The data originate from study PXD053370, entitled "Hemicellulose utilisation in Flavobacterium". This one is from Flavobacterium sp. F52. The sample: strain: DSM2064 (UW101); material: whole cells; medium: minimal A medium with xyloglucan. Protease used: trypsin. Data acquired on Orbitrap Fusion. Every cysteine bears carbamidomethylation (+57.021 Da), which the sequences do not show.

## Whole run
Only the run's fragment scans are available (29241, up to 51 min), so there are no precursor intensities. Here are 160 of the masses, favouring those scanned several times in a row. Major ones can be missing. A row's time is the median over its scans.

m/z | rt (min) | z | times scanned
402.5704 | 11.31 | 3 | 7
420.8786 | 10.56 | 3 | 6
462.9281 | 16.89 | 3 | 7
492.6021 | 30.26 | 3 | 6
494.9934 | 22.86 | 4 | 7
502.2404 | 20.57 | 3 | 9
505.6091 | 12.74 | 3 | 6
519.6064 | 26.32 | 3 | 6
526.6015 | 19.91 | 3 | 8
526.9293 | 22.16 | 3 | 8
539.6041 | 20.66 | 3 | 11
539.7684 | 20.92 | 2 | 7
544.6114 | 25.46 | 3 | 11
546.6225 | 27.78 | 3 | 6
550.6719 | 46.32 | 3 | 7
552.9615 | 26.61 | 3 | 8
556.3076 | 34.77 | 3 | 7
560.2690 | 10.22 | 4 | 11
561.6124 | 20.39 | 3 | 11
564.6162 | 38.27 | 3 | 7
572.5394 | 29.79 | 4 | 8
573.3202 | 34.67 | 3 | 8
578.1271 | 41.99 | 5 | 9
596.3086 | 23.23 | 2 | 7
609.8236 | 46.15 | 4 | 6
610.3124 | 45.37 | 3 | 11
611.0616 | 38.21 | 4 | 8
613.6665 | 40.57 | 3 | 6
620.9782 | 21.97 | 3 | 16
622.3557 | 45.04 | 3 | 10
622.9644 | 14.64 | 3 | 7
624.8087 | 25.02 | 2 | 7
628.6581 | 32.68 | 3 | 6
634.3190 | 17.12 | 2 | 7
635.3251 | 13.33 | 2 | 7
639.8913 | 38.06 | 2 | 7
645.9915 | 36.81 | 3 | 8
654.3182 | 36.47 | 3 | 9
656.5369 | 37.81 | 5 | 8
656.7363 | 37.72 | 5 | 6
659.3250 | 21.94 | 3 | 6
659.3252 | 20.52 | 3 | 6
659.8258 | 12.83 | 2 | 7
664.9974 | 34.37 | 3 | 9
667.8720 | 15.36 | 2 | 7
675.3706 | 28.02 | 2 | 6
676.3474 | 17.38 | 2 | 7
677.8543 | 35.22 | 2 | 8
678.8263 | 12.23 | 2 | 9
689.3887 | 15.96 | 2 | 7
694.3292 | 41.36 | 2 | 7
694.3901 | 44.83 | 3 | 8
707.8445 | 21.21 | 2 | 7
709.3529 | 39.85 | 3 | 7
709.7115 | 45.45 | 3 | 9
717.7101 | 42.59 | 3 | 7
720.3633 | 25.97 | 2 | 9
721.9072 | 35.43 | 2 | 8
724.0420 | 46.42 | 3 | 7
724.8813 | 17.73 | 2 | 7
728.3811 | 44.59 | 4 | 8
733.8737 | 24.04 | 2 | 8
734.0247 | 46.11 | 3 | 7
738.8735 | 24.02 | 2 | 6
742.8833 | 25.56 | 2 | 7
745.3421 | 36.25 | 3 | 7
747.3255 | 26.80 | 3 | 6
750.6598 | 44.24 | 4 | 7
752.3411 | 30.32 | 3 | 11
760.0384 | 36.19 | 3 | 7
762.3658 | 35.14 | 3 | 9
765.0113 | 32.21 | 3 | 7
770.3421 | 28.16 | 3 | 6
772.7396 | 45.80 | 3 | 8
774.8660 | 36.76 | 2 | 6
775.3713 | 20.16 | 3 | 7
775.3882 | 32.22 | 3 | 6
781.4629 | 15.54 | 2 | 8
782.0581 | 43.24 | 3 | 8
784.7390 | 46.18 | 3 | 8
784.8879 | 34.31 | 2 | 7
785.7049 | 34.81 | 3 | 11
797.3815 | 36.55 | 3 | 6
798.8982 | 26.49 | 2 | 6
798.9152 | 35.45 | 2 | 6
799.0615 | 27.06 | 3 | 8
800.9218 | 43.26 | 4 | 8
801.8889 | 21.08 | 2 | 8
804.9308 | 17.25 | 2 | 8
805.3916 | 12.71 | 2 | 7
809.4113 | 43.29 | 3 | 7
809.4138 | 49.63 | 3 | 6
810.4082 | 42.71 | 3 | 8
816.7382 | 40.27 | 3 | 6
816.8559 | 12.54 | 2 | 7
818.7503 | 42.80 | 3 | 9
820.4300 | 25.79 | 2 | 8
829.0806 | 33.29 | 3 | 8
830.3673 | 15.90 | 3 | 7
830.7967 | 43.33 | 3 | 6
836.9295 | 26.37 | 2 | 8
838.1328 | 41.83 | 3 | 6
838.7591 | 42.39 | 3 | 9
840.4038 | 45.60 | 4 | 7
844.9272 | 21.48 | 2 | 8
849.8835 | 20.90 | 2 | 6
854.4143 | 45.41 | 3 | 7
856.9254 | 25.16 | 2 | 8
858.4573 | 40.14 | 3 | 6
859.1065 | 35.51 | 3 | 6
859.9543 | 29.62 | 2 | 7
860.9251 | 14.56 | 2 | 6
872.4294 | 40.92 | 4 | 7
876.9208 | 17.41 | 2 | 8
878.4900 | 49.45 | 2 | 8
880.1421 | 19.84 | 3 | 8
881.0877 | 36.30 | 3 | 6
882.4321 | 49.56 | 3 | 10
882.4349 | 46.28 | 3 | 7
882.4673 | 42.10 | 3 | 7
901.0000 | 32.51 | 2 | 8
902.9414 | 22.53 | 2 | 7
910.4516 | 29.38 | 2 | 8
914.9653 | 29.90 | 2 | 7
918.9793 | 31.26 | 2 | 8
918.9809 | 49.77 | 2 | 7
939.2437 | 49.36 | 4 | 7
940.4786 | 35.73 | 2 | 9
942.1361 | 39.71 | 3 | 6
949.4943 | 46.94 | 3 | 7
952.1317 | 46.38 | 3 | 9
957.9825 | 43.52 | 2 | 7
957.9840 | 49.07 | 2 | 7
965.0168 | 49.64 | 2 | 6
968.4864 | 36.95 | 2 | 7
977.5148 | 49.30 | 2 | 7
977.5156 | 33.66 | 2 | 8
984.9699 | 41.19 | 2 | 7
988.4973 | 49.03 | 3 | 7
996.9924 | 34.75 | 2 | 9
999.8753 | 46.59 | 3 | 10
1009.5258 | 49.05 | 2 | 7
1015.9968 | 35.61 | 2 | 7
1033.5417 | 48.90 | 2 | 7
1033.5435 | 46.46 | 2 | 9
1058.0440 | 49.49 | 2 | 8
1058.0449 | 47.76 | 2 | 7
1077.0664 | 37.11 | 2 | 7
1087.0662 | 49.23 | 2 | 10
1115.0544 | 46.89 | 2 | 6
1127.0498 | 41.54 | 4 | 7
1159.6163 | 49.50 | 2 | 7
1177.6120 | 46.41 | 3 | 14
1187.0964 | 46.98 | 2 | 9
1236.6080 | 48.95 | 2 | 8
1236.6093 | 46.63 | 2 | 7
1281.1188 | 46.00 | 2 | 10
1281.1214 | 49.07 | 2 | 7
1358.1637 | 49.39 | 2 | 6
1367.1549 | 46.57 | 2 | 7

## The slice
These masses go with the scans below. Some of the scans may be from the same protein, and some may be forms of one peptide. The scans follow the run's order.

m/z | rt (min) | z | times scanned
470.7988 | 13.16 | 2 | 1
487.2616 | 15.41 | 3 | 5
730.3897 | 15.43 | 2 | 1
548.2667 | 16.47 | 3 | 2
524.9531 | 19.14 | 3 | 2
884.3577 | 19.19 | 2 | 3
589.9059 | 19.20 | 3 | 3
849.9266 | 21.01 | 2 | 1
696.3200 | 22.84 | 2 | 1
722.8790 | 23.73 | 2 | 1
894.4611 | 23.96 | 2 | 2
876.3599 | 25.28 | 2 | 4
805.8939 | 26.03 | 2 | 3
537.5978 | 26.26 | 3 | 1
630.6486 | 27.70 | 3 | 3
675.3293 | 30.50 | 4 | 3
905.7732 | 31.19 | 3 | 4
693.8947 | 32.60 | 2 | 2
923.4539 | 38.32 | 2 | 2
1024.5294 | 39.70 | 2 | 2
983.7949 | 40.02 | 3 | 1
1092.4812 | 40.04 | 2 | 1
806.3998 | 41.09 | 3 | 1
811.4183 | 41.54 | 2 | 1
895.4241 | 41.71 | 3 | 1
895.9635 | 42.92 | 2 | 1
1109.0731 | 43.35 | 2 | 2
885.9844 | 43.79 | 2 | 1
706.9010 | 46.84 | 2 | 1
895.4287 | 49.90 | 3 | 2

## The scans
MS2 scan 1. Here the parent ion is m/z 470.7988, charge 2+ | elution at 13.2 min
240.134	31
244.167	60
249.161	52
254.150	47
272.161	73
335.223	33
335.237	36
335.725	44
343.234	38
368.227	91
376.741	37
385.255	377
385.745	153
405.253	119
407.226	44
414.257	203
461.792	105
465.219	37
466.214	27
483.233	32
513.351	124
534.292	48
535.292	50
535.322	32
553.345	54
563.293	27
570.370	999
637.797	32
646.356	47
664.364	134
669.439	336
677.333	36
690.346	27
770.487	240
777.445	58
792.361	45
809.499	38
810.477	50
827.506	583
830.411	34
Matched peaks: y5 = 570.37 | y8 = 827.51 | y3 = 385.26 | y6 = 669.44 | y7 = 770.49 | y8²⁺ = 414.26 | y7²⁺ = 385.75 | y4 = 513.35 | y8-H2O²⁺ = 405.25 | precursor-H2O²⁺ = 461.79 | y3-NH3 = 368.23 | b3 = 272.16 | a3 = 244.17 | y5-NH3 = 553.35 | y8-NH3 = 810.48 | b3-H2O = 254.15 | y8-H2O = 809.50 | y7-H2O²⁺ = 376.74 | y6²⁺ = 335.22
Peptide: IGTVGKPIR, 99%
Protein: Long-chain-fatty-acid--CoA ligase FadD15 (BB050_02863, A0AAC9D5S0, Flavobacterium anhuiense)

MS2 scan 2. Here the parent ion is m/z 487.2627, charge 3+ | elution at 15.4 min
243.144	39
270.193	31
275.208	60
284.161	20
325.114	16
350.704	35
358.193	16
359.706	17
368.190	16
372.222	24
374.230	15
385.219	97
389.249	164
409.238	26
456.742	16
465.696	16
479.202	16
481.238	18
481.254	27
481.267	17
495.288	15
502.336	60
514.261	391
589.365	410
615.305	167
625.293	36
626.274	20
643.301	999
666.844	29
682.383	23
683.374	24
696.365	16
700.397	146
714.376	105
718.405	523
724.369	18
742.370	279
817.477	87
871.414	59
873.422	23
Matched peaks: b5 = 643.30 | y6 = 718.41 | y5 = 589.37 | b4 = 514.26 | b6 = 742.37 | a5 = 615.31 | y3 = 389.25 | y6-H2O = 700.40 | a6 = 714.38 | b3 = 385.22 | y7 = 817.48 | y4 = 502.34 | y2 = 275.21 | b7 = 871.41 | internal NK = 243.14 | b5-H2O = 625.29 | y6-H2O²⁺ = 350.70 | b2 = 270.19 | precursor-H2O³⁺ = 481.25 | y7²⁺ = 409.24 | y3-NH3 = 372.22 | b5-NH3 = 626.27 | b6-H2O = 724.37 | y6²⁺ = 359.71 | b3-NH3 = 368.19
Peptide: RIDEEVESINKK, 99%
Protein: Long-chain-fatty-acid--CoA ligase FadD15 (BB050_02863, A0AAC9D5S0, Flavobacterium anhuiense)

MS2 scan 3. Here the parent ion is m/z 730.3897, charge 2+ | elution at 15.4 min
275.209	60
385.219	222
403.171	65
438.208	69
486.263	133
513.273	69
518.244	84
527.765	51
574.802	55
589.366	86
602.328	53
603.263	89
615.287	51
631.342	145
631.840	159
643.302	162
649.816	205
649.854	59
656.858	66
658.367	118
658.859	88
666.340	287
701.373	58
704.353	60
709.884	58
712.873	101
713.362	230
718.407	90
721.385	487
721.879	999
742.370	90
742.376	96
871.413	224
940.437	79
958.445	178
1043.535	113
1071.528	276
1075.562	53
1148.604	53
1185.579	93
The same neutral mass as scan 2, at another charge and at about the same time. Recurring here: scan 2's b3, b5, b6, b7, y2, y5 and y6.
Matched peaks: precursor-NH3²⁺ = 721.88 | precursor-H2O²⁺ = 721.39 | b9 = 1071.53 | b7 = 871.41 | b3 = 385.22 | b8 = 958.45 | b5 = 643.30 | a9 = 1043.54 | b10 = 1185.58 | y6 = 718.41 | b6 = 742.37 | y5 = 589.37 | b8-H2O = 940.44 | y2 = 275.21 | y6-NH3 = 701.37 | y9 = 1075.56
Peptide: RIDEEVESINKK, 99%
Protein: Long-chain-fatty-acid--CoA ligase FadD15 (BB050_02863, A0AAC9D5S0, Flavobacterium anhuiense)

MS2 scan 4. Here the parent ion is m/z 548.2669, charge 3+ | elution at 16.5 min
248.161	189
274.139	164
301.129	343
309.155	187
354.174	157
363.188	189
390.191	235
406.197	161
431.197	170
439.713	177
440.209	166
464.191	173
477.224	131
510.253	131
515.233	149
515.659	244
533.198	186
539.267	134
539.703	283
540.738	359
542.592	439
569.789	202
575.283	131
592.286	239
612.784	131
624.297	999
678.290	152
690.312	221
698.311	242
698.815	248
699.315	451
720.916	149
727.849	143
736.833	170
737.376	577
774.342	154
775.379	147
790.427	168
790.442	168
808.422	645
Matched peaks: y5 = 624.30 | y7 = 808.42 | y6 = 737.38 | precursor-NH3³⁺ = 542.59 | b2 = 301.13 | b11²⁺ 13C = 698.82 | b11²⁺ = 698.31 | b4 = 592.29 | y2 = 248.16 | y3 = 363.19 | b3 = 464.19 | y4 = 477.22 | b8²⁺ = 510.25 | b9-NH3²⁺ = 575.28
Peptide: HYYKNEALFNDTK, 99%

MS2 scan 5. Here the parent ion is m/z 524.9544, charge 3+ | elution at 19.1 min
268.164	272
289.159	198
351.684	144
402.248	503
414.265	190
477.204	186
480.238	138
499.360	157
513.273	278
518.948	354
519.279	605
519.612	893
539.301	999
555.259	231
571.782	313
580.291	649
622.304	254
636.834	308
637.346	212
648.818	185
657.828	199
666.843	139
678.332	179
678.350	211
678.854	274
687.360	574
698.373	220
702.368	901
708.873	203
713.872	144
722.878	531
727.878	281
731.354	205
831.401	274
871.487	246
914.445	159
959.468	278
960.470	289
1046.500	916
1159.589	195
Matched peaks: y4 = 539.30 | y8 = 1046.50 | y5 = 702.37 | precursor-NH3³⁺ 13C = 519.61 | y9²⁺ = 580.29 | precursor-NH3³⁺ = 519.28 | y11²⁺ = 687.36 | y12²⁺ = 722.88 | y3 = 402.25 | precursor-H2O³⁺ = 518.95 | y9-NH3²⁺ = 571.78 | y10²⁺ = 636.83 | y7 13C = 960.47 | y7 = 959.47 | y11-NH3²⁺ = 678.85 | y6 = 831.40 | b8 = 871.49 | y11-H2O²⁺ = 678.35 | y2 = 289.16 | y9 = 1159.59 | b4 = 414.27 | y5²⁺ = 351.68 | y12-H2O²⁺ = 713.87 | y7²⁺ = 480.24
Peptide: KATLISQEYHLNR, 99%
Protein: Putative membrane protein (NU08_3154, A0A444VWI9, Flavobacterium anhuiense)

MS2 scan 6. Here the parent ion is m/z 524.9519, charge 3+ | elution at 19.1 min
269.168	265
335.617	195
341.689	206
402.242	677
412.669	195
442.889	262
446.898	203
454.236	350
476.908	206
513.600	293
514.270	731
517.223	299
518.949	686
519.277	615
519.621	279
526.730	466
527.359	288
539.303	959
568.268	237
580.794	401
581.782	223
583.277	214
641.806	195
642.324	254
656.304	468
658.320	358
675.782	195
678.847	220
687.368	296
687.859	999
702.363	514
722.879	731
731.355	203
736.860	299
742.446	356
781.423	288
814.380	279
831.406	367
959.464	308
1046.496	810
Same precursor as scan 5 and at about the same time. The peaks in common include scan 5's y3, y4, y5, y6, y7, y8, y11²⁺ and y12²⁺.
Matched peaks: y4 = 539.30 | y8 = 1046.50 | y12²⁺ = 722.88 | precursor-H2O³⁺ = 518.95 | y3 = 402.24 | precursor-NH3³⁺ = 519.28 | y5 = 702.36 | y6 = 831.41 | b7 = 742.45 | y7 = 959.46 | y11²⁺ = 687.37 | b5 = 527.36 | y6-NH3 = 814.38 | y11-NH3²⁺ = 678.85
Peptide: KATLISQEYHLNR, 99%
Protein: Putative membrane protein (NU08_3154, A0A444VWI9, Flavobacterium anhuiense)

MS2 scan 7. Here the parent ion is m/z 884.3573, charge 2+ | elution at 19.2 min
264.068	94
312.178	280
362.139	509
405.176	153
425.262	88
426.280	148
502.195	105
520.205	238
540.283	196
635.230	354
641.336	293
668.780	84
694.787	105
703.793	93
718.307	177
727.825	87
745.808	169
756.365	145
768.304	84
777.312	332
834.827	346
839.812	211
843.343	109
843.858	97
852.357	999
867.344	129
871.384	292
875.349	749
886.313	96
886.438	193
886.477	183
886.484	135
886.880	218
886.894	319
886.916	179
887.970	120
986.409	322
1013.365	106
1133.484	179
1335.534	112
Matched peaks: precursor-CH4SO²⁺ = 852.36 | precursor-H2O²⁺ = 875.35 | b3 = 362.14 | b6 = 635.23 | y14²⁺ = 834.83 | y13²⁺ = 777.31 | y8 = 986.41 | y5 = 641.34 | y7 = 871.38 | y2 = 312.18 | b5 = 520.21 | y4 = 540.28 | y9 = 1133.48 | b7-CH4SO = 718.31 | y6 = 756.37 | y11 = 1335.53 | b5-H2O = 502.20 | y12-H2O²⁺ = 694.79 | y12²⁺ = 703.79 | y3 = 425.26 | y13-H2O²⁺ = 768.30
Peptide: VDM(+15.99)ASDFDDDTDIHR, 99%

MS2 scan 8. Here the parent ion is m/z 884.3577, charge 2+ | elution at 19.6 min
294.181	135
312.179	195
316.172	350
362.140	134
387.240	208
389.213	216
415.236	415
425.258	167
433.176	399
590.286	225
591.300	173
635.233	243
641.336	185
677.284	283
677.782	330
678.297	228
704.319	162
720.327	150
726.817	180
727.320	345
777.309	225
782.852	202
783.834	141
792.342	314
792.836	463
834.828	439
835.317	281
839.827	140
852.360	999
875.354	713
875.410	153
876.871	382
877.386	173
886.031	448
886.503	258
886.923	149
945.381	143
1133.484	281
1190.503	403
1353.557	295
Same precursor as scan 7 and at about the same time. Recurring here: that scan's b3, b6, y2, y3, y5, y9, y13²⁺ and y14²⁺.
Matched peaks: precursor-CH4SO²⁺ = 852.36 | precursor-H2O²⁺ = 875.35 | y14²⁺ = 834.83 | b4 = 433.18 | y9 = 1133.48 | b6 = 635.23 | y13²⁺ = 777.31 | y2 = 312.18 | y5 = 641.34 | y3 = 425.26 | b3 = 362.14
Peptide: VDM(+15.99)ASDFDDDTDIHR, 99%

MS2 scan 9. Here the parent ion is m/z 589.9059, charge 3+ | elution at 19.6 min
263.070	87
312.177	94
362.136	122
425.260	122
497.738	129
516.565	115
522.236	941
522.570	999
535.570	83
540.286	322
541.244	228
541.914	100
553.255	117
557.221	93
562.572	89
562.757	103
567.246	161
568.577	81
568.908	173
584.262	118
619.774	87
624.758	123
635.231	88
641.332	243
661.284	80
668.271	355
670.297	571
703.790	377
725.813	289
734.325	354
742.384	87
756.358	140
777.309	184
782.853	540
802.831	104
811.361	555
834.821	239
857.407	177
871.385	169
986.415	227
The same neutral mass as scan 7, in a different charge state and at about the same time. Shared peaks include that scan's y4, y5, y6, y7, y8, y12²⁺, y13²⁺ and y14²⁺.
Matched peaks: y12²⁺ = 703.79 | y11²⁺ = 668.27 | y4 = 540.29 | y5 = 641.33 | y14²⁺ = 834.82 | y8 = 986.42 | y13²⁺ = 777.31 | y7 = 871.39 | y9²⁺ = 567.25 | y6 = 756.36 | y10²⁺ = 624.76 | y3 = 425.26 | b3 = 362.14 | y2 = 312.18 | b6 = 635.23 | precursor-CH4SO³⁺ = 568.58
Peptide: VDM(+15.99)ASDFDDDTDIHR, 99%

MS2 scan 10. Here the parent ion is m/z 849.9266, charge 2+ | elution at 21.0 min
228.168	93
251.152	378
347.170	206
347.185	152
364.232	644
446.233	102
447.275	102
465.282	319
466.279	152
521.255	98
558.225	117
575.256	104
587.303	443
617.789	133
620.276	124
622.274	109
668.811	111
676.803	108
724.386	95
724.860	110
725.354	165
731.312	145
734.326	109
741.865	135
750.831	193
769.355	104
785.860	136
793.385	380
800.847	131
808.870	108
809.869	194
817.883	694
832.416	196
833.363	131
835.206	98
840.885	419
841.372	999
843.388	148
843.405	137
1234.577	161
Matched peaks: b3 = 364.23 | y13²⁺ = 793.39 | b2 = 251.15 | b4 = 465.28 | y10 = 1234.58 | y10²⁺ = 617.79 | y12²⁺ = 724.86 | b4-H2O = 447.28 | y4 = 521.26
Peptide: IHITPNEVHHWGMK, 90%

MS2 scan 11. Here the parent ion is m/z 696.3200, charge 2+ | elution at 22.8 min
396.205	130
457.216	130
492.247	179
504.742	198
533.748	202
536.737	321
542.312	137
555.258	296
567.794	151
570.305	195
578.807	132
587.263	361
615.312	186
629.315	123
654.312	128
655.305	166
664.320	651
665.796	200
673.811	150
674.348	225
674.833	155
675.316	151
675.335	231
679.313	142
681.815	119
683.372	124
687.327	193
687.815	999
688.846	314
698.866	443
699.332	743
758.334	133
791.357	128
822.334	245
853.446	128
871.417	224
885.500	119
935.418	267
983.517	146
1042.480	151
Matched peaks: precursor-NH3²⁺ = 687.82 | precursor-CH4SO²⁺ = 664.32 | y9²⁺ = 587.26 | y8²⁺ = 536.74 | y7 = 935.42 | y6 = 822.33 | y7-CH4SO = 871.42 | y8-CH4SO²⁺ = 504.74 | b5 = 570.31 | y6-CH4SO = 758.33 | b4 = 457.22
Peptide: AFTHLYDM(+15.99)YSK, 90%
Protein: RNA polymerase sigma factor (NU08_2319, A0A444VYT8, Flavobacterium anhuiense)

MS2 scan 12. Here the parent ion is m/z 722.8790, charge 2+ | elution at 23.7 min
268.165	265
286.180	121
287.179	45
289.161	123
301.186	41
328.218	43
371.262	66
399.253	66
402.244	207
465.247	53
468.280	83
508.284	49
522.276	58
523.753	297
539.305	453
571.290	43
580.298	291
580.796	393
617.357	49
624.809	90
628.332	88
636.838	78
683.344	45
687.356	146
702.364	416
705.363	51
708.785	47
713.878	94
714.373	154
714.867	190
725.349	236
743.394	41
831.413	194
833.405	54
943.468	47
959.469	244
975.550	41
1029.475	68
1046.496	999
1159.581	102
Against scan 6, the neutral mass is about 128.09 Da lighter. Shared peaks include that scan's y3, y4, y5, y6, y7, y8 and y11²⁺.
Matched peaks: y8 = 1046.50 | y4 = 539.31 | y5 = 702.36 | y9²⁺ 13C = 580.80 | y8²⁺ = 523.75 | y9²⁺ = 580.30 | b3-H2O = 268.17 | y7 = 959.47 | y3 = 402.24 | y6 = 831.41 | precursor-NH3²⁺ = 714.37 | y11²⁺ = 687.36 | y2 = 289.16 | b3 = 286.18 | y9 = 1159.58 | precursor-H2O²⁺ = 713.88 | y10-NH3²⁺ = 628.33 | b5-H2O = 468.28 | y10²⁺ = 636.84 | y8-NH3 = 1029.48 | a4 = 371.26 | b4 = 399.25 | y4-NH3 = 522.28 | y9-H2O²⁺ = 571.29 | b7 = 743.39
Peptide: ATLISQEYHLNR, 99%
Protein: Putative membrane protein (NU08_3154, A0A444VWI9, Flavobacterium anhuiense)

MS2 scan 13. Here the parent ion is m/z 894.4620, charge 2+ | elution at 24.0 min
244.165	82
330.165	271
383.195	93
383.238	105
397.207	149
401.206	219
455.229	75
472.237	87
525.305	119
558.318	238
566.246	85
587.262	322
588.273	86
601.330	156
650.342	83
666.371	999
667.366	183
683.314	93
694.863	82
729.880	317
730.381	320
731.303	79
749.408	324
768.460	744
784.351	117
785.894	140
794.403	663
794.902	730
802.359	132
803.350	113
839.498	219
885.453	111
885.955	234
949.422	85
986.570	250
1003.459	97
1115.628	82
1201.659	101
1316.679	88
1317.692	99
Matched peaks: y7 = 768.46 | y15²⁺ 13C = 794.90 | y15²⁺ = 794.40 | b6 = 587.26 | y14²⁺ 13C = 730.38 | y14²⁺ = 729.88 | b3 = 330.17 | y9 = 986.57 | y5 = 558.32 | precursor-NH3²⁺ = 885.96 | b4 = 401.21 | y8 = 839.50 | y11²⁺ = 601.33 | internal PLGE = 397.21 | y15-NH3²⁺ = 785.89 | b8 = 802.36 | internal PLGEK = 525.31 | b8-H2O = 784.35 | precursor-H2O²⁺ = 885.45 | y11 = 1201.66 | y12 13C = 1317.69 | b4-H2O = 383.20 | y12 = 1316.68 | b5 = 472.24 | b9 = 949.42 | y2 = 244.17
Peptide: TVEAADSQFAPLGEKPK, 99%

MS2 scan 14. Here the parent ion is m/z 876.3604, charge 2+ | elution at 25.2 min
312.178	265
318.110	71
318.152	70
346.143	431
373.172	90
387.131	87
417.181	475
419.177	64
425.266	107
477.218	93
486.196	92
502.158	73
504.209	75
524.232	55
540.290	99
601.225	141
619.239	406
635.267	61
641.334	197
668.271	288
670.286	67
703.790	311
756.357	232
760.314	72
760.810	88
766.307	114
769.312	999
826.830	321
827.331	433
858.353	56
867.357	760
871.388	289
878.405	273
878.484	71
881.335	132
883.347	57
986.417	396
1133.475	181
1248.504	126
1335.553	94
Compared with scan 9, this peptide measures about 15.99 Da lighter. Recurring here: that scan's y3, y4, y5, y6, y7, y8, y11²⁺ and y12²⁺. Shifted by that mass, divided by the ion's charge: scan 9's b3 to 346.14, b6 to 619.24, y13²⁺ to 769.31, y14²⁺ to 826.83.
Matched peaks: y13²⁺ = 769.31 | precursor-H2O²⁺ = 867.36 | b4 = 417.18 | y14²⁺ 13C = 827.33 | b3 = 346.14 | b6 = 619.24 | y8 = 986.42 | y14²⁺ = 826.83 | y12²⁺ = 703.79 | y7 = 871.39 | y11²⁺ = 668.27 | y2 = 312.18 | y6 = 756.36 | y5 = 641.33 | y9 = 1133.48 | b6-H2O = 601.23 | b8 = 881.34 | y10 = 1248.50 | b7 = 766.31 | y3 = 425.27 | y4 = 540.29 | y11 = 1335.55 | b5-H2O = 486.20 | y13-NH3²⁺ = 760.81 | b5 = 504.21 | y13-H2O²⁺ = 760.31 | internal DMA = 318.11 | a3 = 318.15
Peptide: VDMASDFDDDTDIHR, 99%

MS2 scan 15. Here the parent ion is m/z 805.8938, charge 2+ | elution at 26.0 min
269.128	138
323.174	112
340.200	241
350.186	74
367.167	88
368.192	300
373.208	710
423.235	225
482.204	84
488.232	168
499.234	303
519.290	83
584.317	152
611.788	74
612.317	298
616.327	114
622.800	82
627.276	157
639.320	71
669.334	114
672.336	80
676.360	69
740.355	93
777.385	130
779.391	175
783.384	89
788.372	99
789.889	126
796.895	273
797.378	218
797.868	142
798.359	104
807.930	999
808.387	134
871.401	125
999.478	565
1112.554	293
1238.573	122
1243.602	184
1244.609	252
Matched peaks: y3 = 373.21 | y8 = 999.48 | b5 = 499.23 | b4 = 368.19 | b6 = 612.32 | y9 = 1112.55 | precursor-H2O²⁺ = 796.90 | y10 13C = 1244.61 | precursor-NH3²⁺ = 797.38 | y10 = 1243.60 | y6 = 779.39 | y4 = 488.23 | a6 = 584.32 | b3 = 269.13 | y13²⁺ = 777.39 | b11 = 1238.57 | y5 = 616.33 | b7 = 669.33 | b5-NH3 = 482.20 | b4-H2O = 350.19
Peptide: GPNVMLGYYKDPEK, 99%
Protein: Long-chain-fatty-acid--CoA ligase FadD15 (BB050_02863, A0AAC9D5S0, Flavobacterium anhuiense)

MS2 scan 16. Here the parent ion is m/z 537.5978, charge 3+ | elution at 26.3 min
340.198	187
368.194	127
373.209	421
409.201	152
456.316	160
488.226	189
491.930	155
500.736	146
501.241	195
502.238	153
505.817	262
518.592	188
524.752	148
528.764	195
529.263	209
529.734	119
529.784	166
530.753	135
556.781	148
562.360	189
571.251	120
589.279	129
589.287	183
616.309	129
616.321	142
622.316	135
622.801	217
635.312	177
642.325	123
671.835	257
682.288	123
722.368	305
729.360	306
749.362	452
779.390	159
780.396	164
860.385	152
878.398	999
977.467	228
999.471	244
The same neutral mass as scan 15, at another charge and at about the same time. Recurring here: scan 15's b4, y3, y4, y5, y6 and y8.
Matched peaks: y3 = 373.21 | y11²⁺ = 671.84 | y8 = 999.47 | b9-H2O = 977.47 | y4 = 488.23 | y13³⁺ = 518.59 | a4 = 340.20 | y6 = 779.39 | y9²⁺ = 556.78 | y5 = 616.32 | y10²⁺ = 622.32 | b4 = 368.19
Peptide: GPNVMLGYYKDPEK, 99%
Protein: Long-chain-fatty-acid--CoA ligase FadD15 (BB050_02863, A0AAC9D5S0, Flavobacterium anhuiense)

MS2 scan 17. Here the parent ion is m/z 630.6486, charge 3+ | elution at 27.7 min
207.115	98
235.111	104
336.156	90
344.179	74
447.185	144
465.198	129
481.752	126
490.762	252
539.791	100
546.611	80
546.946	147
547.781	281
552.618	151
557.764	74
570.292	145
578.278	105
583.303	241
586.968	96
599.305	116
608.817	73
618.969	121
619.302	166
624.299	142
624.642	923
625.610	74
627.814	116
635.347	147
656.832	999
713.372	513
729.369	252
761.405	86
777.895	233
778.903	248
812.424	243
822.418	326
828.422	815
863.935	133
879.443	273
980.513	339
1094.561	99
Matched peaks: y12²⁺ = 656.83 | precursor-H2O³⁺ = 624.64 | y15²⁺ = 828.42 | y13²⁺ = 713.37 | y9 = 980.51 | y10²⁺ = 547.78 | y9²⁺ = 490.76 | y7 = 812.42 | y11²⁺ = 583.30 | y14²⁺ = 777.90 | y15³⁺ = 552.62 | b4-H2O = 447.19 | y16²⁺ = 863.94 | b4 = 465.20 | y9-H2O²⁺ = 481.75 | y5 = 599.31 | b5 = 578.28 | b2 = 235.11 | y10 = 1094.56 | a2 = 207.12 | b3 = 336.16 | internal TEI = 344.18
Peptide: YATEIFANPANVHEVSK, 99%

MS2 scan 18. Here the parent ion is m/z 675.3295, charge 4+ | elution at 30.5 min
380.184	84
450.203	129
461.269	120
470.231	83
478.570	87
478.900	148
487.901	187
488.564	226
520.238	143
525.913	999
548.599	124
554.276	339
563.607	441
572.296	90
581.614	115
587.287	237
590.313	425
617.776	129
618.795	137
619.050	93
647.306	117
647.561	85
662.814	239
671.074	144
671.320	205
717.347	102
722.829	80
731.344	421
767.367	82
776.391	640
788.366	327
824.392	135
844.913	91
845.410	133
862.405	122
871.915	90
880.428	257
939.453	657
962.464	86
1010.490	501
Matched peaks: b13³⁺ = 525.91 | y7 = 939.45 | y6 = 776.39 | y8 = 1010.49 | b14³⁺ = 563.61 | y5 = 590.31 | b12²⁺ = 731.34 | b13²⁺ = 788.37 | b15²⁺ = 880.43 | b11²⁺ = 662.81 | b15³⁺ = 587.29 | precursor-NH3⁴⁺ 13C = 671.32 | b12³⁺ = 487.90 | precursor-NH3⁴⁺ = 671.07 | y20³⁺ = 824.39 | b14²⁺ 13C = 845.41 | y21³⁺ = 862.41 | y4 = 461.27 | b14²⁺ = 844.91 | b15-NH3²⁺ = 871.92 | y5-H2O = 572.30 | y6-NH3²⁺ = 380.18 | y7²⁺ = 470.23 | b12-NH3²⁺ = 722.83
Peptide: INHDYIERPGEHNLAYWENSLK, 90%

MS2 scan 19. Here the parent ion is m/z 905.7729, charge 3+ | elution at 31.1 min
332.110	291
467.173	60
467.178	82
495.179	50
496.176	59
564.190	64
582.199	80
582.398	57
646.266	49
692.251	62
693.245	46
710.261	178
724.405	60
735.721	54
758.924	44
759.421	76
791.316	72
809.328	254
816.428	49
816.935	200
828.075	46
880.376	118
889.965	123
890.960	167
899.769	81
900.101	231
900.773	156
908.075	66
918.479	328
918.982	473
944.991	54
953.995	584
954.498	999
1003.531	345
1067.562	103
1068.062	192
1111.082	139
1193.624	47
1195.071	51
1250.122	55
Matched peaks: y18²⁺ 13C = 954.50 | y18²⁺ = 954.00 | y17²⁺ 13C = 918.98 | y19²⁺ = 1003.53 | y17²⁺ = 918.48 | b3 = 332.11 | b7 = 809.33 | precursor-NH3³⁺ = 900.10 | y20²⁺ 13C = 1068.06 | b6 = 710.26 | y21²⁺ = 1111.08 | y16²⁺ = 889.97 | b8 = 880.38 | y20²⁺ = 1067.56 | a4 = 467.18 | precursor-H2O³⁺ = 899.77 | b5 = 582.20 | y14²⁺ 13C = 759.42 | b7-H2O = 791.32 | b5-H2O = 564.19 | b6-H2O = 692.25 | y5 = 582.40 | y23²⁺ = 1250.12 | y18-H2O²⁺ = 944.99 | b4 = 495.18 | y15²⁺ = 816.43 | b6-NH3 = 693.25 | y14²⁺ = 758.92
Peptide: SEDYSQVAGFDAGADDYITKPIKPK, 90%
Protein: Phosphate regulon transcriptional regulatory protein PhoB (phoP_1, A0A1G5K5G7, Flavobacterium anhuiense)

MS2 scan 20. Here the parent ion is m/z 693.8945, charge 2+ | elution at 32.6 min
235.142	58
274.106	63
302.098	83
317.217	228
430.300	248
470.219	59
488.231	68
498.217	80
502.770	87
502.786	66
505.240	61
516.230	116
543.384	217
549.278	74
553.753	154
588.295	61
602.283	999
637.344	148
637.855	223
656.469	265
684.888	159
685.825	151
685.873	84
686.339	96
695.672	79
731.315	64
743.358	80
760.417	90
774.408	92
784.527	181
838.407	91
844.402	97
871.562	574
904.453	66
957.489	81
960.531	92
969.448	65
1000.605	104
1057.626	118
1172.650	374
Matched peaks: y8 = 871.56 | y11 = 1172.65 | y6 = 656.47 | y4 = 430.30 | y3 = 317.22 | y5 = 543.38 | y7 = 784.53 | precursor-H2O²⁺ = 684.89 | y12²⁺ = 637.34 | y10 = 1057.63 | b5 = 516.23 | y9 = 1000.61 | b8 = 844.40 | internal DGE = 302.10 | b9 = 957.49 | b5-H2O = 498.22 | a5 = 488.23 | b7 = 731.32
Peptide: LTDGESQIILAVK, 99%

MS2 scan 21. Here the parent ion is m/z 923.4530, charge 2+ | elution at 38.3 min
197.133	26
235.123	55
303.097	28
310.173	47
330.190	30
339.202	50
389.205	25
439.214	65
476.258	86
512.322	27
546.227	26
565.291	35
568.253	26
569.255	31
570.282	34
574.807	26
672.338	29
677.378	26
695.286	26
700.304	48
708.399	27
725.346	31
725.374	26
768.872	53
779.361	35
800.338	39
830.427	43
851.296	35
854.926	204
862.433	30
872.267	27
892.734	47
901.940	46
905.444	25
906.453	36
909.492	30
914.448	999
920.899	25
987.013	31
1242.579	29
Matched peaks: precursor-H2O²⁺ = 914.45 | y15²⁺ = 854.93 | b4 = 476.26 | y3 = 439.21 | b2 = 235.12 | b14²⁺ = 768.87 | internal PLQ = 339.20 | y2 = 310.17 | y6 = 800.34 | b11-H2O²⁺ = 565.29 | b3-H2O = 330.19 | b8 = 862.43 | y4 = 568.25
Peptide: HPLQSLADAITMEEYK, 99%

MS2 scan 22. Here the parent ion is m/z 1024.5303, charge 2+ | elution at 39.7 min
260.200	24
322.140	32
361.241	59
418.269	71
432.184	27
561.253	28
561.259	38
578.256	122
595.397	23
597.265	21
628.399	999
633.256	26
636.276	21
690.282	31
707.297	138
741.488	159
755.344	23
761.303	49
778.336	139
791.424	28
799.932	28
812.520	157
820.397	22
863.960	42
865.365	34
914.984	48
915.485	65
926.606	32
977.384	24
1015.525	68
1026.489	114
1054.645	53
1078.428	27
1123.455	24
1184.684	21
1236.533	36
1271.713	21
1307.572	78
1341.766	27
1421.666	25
Matched peaks: y6 = 628.40 | y7 = 741.49 | y8 = 812.52 | b7 = 778.34 | b6 = 707.30 | b5 = 578.26 | b12 = 1307.57 | y4 = 418.27 | precursor-H2O²⁺ = 1015.53 | y3 = 361.24 | y10 = 1054.65 | b7-NH3 = 761.30 | y16²⁺ = 863.96 | b11 = 1236.53 | b8 = 865.37 | b3 = 322.14 | b6-NH3 = 690.28 | y15-NH3²⁺ = 791.42 | y15²⁺ = 799.93 | y13 = 1341.77 | b4-H2O = 432.18 | b9-NH3 = 977.38 | y2 = 260.20 | b10 = 1123.46
Peptide: GYTQQEASEELALPLGTIK, 99%
Protein: RNA polymerase sigma factor (NU08_2319, A0A444VYT8, Flavobacterium anhuiense)

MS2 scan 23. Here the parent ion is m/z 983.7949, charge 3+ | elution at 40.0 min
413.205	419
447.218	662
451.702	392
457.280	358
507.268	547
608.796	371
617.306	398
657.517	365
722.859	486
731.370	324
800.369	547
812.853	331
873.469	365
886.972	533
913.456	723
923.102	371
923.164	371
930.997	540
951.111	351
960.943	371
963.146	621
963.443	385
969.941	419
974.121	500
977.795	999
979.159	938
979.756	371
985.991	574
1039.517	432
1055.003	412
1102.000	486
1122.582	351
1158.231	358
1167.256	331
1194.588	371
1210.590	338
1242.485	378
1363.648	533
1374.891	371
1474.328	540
Matched peaks: precursor-H2O³⁺ = 977.80 | y4 = 447.22 | b14-H2O²⁺ = 722.86 | y15²⁺ = 969.94 | y17²⁺ = 1055.00 | b17²⁺ = 963.44 | y15-H2O²⁺ = 960.94 | b20²⁺ = 1194.59 | y12²⁺ = 812.85
Peptide: HSVVTSTEGISNIHNWYLYWDDANK, 90%

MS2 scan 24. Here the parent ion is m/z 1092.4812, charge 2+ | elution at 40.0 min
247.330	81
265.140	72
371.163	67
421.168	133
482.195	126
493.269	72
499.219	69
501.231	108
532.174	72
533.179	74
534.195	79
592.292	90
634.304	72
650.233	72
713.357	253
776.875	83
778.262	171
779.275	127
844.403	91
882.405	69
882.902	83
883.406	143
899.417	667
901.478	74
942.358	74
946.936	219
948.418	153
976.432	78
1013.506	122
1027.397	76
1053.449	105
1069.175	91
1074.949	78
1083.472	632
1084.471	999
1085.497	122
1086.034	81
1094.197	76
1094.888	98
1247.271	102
Matched peaks: y8 = 899.42 | precursor-H2O²⁺ = 1083.47 | y6 = 713.36 | y16²⁺ = 946.94 | b6-NH3 = 778.26 | y15²⁺ 13C2 = 883.41 | b3 = 421.17 | y4-NH3 = 482.20 | y15²⁺ 13C = 882.90 | b4-H2O = 534.20 | b7 = 942.36 | y4 = 499.22 | y15²⁺ = 882.41 | y3 = 371.16
Peptide: QYEMNEFTEIGETIQHQS, 90%

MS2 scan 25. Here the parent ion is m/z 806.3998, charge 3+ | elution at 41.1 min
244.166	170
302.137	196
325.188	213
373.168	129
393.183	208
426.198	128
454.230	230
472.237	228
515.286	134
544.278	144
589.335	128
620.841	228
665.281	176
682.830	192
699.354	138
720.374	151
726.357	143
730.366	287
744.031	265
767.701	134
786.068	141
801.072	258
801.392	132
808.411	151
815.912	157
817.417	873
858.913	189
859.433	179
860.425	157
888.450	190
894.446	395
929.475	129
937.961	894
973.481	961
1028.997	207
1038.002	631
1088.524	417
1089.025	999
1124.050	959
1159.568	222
Matched peaks: y20²⁺ 13C = 1089.03 | y18²⁺ = 973.48 | y21²⁺ = 1124.05 | y17²⁺ = 937.96 | y7 = 817.42 | y19²⁺ = 1038.00 | y20²⁺ = 1088.52 | y16²⁺ = 894.45 | y12²⁺ = 730.37 | b5-H2O = 454.23 | b5 = 472.24 | y22²⁺ = 1159.57 | b4-H2O = 325.19 | y19-H2O²⁺ = 1029.00 | internal ATE = 302.14 | b14-H2O²⁺ = 682.83 | y8 = 888.45 | y15²⁺ = 858.91 | y6 = 720.37 | internal AATE = 373.17 | y5 = 589.34
Peptide: VAATEASASGIHWTFAPMVDISR, 99%

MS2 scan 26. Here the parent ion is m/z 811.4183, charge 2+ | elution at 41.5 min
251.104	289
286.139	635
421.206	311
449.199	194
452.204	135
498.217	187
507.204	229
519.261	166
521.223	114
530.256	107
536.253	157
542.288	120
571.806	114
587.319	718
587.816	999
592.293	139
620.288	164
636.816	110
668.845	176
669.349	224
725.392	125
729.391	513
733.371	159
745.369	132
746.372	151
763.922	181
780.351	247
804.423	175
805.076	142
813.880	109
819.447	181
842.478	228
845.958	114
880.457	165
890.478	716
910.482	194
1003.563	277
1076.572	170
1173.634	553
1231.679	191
Matched peaks: y10²⁺ 13C = 587.82 | y10²⁺ = 587.32 | b3 = 286.14 | y10 = 1173.63 | y6 = 729.39 | a4 = 421.21 | b7 = 780.35 | y7 = 842.48 | y11²⁺ 13C = 669.35 | b4 = 449.20 | y11²⁺ = 668.85 | y9 = 1076.57 | y4 = 519.26
Peptide: VADYPYALPIWGEK, 90%
Likely also present: YVEDLLAEEIITSK/2 at m/z 811.93, with b4 = 507.20 | b5 = 620.29 | b6 = 733.37 | y7 = 819.45 | y8 = 890.48 | y9 = 1003.56 | y11 = 1231.68

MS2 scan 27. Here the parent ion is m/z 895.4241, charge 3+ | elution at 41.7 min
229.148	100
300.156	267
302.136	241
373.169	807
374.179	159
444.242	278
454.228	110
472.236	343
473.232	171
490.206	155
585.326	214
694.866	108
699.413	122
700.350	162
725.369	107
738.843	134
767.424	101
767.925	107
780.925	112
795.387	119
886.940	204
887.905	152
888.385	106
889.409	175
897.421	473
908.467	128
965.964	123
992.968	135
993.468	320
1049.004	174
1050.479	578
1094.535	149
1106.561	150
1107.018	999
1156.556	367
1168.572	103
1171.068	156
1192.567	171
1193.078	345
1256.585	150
Matched peaks: y20²⁺ = 1107.02 | b4 = 373.17 | y19²⁺ = 1050.48 | y21²⁺ = 1156.56 | b5 = 472.24 | a5 = 444.24 | internal EAV = 300.16 | b3 = 302.14 | b6 = 585.33 | precursor-H2O³⁺ = 889.41 | b7 = 700.35 | y23²⁺ = 1256.59 | y10 = 1094.54 | y18²⁺ = 992.97 | y8 = 908.47 | y7 = 795.39 | b5-H2O = 454.23
Peptide: TAEAVIDGYFHTGDIGEIDSEGFLK, 90%
Protein: Long-chain-fatty-acid--CoA ligase FadD15 (BB050_02863, A0AAC9D5S0, Flavobacterium anhuiense)

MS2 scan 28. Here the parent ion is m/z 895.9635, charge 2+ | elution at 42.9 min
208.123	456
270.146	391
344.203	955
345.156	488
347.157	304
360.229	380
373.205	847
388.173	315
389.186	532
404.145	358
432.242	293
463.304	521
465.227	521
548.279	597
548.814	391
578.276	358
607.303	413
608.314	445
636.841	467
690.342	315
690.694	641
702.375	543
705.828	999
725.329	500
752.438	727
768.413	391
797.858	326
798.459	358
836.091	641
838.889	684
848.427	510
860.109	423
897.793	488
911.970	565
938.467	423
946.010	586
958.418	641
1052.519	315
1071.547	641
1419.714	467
Matched peaks: b4 = 373.21 | y8 = 1071.55 | b7-H2O = 702.38 | b6 = 607.30
Peptide: STALSFLPICHIFER, 60% or none of these, 40%
Protein: Long-chain-fatty-acid--CoA ligase FadD15 (BB050_02863, A0AAC9D5S0, Flavobacterium anhuiense), if the peptide is right

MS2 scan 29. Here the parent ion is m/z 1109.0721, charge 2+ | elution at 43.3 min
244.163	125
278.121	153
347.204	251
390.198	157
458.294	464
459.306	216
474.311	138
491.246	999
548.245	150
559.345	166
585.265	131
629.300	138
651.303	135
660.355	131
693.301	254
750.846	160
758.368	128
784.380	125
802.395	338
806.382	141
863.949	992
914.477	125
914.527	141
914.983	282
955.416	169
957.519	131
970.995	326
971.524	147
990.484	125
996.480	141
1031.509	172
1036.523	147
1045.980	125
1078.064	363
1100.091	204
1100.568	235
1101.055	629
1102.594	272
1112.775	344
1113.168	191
Matched peaks: b4 = 491.25 | y16²⁺ = 863.95 | y4 = 458.29 | b7 = 802.40 | precursor-NH3²⁺ = 1100.57 | y5 = 559.35 | b3 = 390.20 | y9 = 914.53 | internal PDVWS = 585.27 | b7-H2O = 784.38 | y17²⁺ = 914.48
Peptide: FELTPDVWSIDGGQLTPTLK, 90%
Protein: Long-chain-fatty-acid--CoA ligase FadD15 (BB050_02863, A0AAC9D5S0, Flavobacterium anhuiense)

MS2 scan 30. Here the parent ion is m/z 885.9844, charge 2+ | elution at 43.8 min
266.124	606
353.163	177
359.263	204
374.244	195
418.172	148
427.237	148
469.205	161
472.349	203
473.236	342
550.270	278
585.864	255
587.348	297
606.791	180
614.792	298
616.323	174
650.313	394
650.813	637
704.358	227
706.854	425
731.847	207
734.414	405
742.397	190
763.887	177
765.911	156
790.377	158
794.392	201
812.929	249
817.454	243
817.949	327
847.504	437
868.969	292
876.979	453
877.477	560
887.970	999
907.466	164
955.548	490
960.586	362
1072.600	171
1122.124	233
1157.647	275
Matched peaks: b2 = 266.12 | precursor-NH3²⁺ = 877.48 | precursor-H2O²⁺ = 876.98 | b12²⁺ = 706.85 | b11²⁺ = 650.31 | y14²⁺ 13C = 817.95 | b10²⁺ = 614.79 | b9²⁺ = 550.27 | b14²⁺ = 812.93 | y14²⁺ = 817.45 | y3 = 359.26 | y4 = 472.35 | b6 = 742.40 | b3 = 353.16
Peptide: HQSLYLDELEALLVK, 99%

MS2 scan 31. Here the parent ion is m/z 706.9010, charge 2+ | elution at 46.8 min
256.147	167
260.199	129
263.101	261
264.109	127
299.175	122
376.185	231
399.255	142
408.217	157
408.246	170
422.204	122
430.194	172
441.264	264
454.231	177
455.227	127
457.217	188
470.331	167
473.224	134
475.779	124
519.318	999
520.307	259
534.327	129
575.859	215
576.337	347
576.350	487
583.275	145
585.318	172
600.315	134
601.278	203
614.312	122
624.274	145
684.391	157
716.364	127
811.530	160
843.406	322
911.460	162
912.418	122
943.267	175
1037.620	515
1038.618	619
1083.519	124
Matched peaks: y9²⁺ = 519.32 | y9 13C = 1038.62 | y9 = 1037.62 | b2 = 263.10 | b3 = 376.19 | y10²⁺ = 575.86 | y4 = 470.33 | y7 = 811.53 | y2 = 260.20 | b4-H2O = 455.23
Peptide: DFLPEDLLPLLK, 90%

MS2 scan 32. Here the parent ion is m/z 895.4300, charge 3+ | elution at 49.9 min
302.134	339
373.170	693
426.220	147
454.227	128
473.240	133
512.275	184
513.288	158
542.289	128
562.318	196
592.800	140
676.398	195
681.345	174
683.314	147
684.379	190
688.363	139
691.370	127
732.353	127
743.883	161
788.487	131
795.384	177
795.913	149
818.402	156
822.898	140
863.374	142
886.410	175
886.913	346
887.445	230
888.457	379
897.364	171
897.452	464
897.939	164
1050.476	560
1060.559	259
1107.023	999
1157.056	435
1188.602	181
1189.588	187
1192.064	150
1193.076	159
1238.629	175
The same precursor as scan 27, but 8 min later. The peaks in common include scan 27's b3, b4, y7, y19²⁺ and y20²⁺.
Matched peaks: y20²⁺ = 1107.02 | b4 = 373.17 | y19²⁺ = 1050.48 | b3 = 302.13 | y7 = 795.38 | y22²⁺ = 1192.06 | b5-H2O = 454.23 | y14-NH3²⁺ = 732.35
Peptide: TAEAVIDGYFHTGDIGEIDSEGFLK, 60% or none of these, 40%
Protein: Long-chain-fatty-acid--CoA ligase FadD15 (BB050_02863, A0AAC9D5S0, Flavobacterium anhuiense), if the peptide is right

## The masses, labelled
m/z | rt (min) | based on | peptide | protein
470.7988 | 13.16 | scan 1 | IGTVGKPIR | Long-chain-fatty-acid--CoA ligase FadD15 (A0AAC9D5S0)
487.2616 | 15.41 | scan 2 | RIDEEVESINKK | Long-chain-fatty-acid--CoA ligase FadD15 (A0AAC9D5S0)
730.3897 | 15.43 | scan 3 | RIDEEVESINKK | Long-chain-fatty-acid--CoA ligase FadD15 (A0AAC9D5S0)
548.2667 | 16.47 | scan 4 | HYYKNEALFNDTK | -
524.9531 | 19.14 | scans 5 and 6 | KATLISQEYHLNR | Putative membrane protein (A0A444VWI9)
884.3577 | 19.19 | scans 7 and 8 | VDM(+15.99)ASDFDDDTDIHR | -
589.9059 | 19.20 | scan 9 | VDM(+15.99)ASDFDDDTDIHR | -
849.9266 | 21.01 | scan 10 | IHITPNEVHHWGMK | -
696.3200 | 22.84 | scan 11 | AFTHLYDM(+15.99)YSK | RNA polymerase sigma factor (A0A444VYT8)
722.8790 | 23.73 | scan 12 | ATLISQEYHLNR | Putative membrane protein (A0A444VWI9)
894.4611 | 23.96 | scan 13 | TVEAADSQFAPLGEKPK | -
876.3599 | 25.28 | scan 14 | VDMASDFDDDTDIHR | -
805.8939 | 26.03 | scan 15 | GPNVMLGYYKDPEK | Long-chain-fatty-acid--CoA ligase FadD15 (A0AAC9D5S0)
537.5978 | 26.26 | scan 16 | GPNVMLGYYKDPEK | Long-chain-fatty-acid--CoA ligase FadD15 (A0AAC9D5S0)
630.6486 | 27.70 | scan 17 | YATEIFANPANVHEVSK | -
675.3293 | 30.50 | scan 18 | INHDYIERPGEHNLAYWENSLK | -
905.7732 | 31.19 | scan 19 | SEDYSQVAGFDAGADDYITKPIKPK | Phosphate regulon transcriptional regulatory protein PhoB (A0A1G5K5G7)
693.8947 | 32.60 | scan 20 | LTDGESQIILAVK | -
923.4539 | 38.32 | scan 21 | HPLQSLADAITMEEYK | -
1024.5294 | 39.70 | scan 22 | GYTQQEASEELALPLGTIK | RNA polymerase sigma factor (A0A444VYT8)
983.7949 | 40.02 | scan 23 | HSVVTSTEGISNIHNWYLYWDDANK | -
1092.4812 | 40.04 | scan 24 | QYEMNEFTEIGETIQHQS | -
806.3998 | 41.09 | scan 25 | VAATEASASGIHWTFAPMVDISR | -
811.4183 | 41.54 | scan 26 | VADYPYALPIWGEK | -
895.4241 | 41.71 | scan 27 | TAEAVIDGYFHTGDIGEIDSEGFLK | Long-chain-fatty-acid--CoA ligase FadD15 (A0AAC9D5S0)
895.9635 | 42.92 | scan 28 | STALSFLPICHIFER (uncertain) | Long-chain-fatty-acid--CoA ligase FadD15 (A0AAC9D5S0), if the peptide is right
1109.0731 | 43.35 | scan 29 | FELTPDVWSIDGGQLTPTLK | Long-chain-fatty-acid--CoA ligase FadD15 (A0AAC9D5S0)
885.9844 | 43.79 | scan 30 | HQSLYLDELEALLVK | -
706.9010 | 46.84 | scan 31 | DFLPEDLLPLLK | -
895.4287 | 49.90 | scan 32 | TAEAVIDGYFHTGDIGEIDSEGFLK (uncertain) | Long-chain-fatty-acid--CoA ligase FadD15 (A0AAC9D5S0), if the peptide is right

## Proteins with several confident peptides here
- Scans 1, 2, 3, 15, 16, 27 and 29: 5 peptides of Long-chain-fatty-acid--CoA ligase FadD15 (BB050_02863, A0AAC9D5S0, Flavobacterium anhuiense). These scans cover residues 386-394, 410-448, 531-542 and 552-571 of its 592 residues. Scans 28 and 32 may belong here too.
- Scans 5, 6 and 12: 2 peptides of Putative membrane protein (NU08_3154, A0A444VWI9, Flavobacterium anhuiense). These scans cover residues 129-141 of its 211 residues.
- Scans 11 and 22: 2 peptides of RNA polymerase sigma factor (NU08_2319, A0A444VYT8, Flavobacterium anhuiense). These scans cover residues 17-27 and 142-160 of its 176 residues.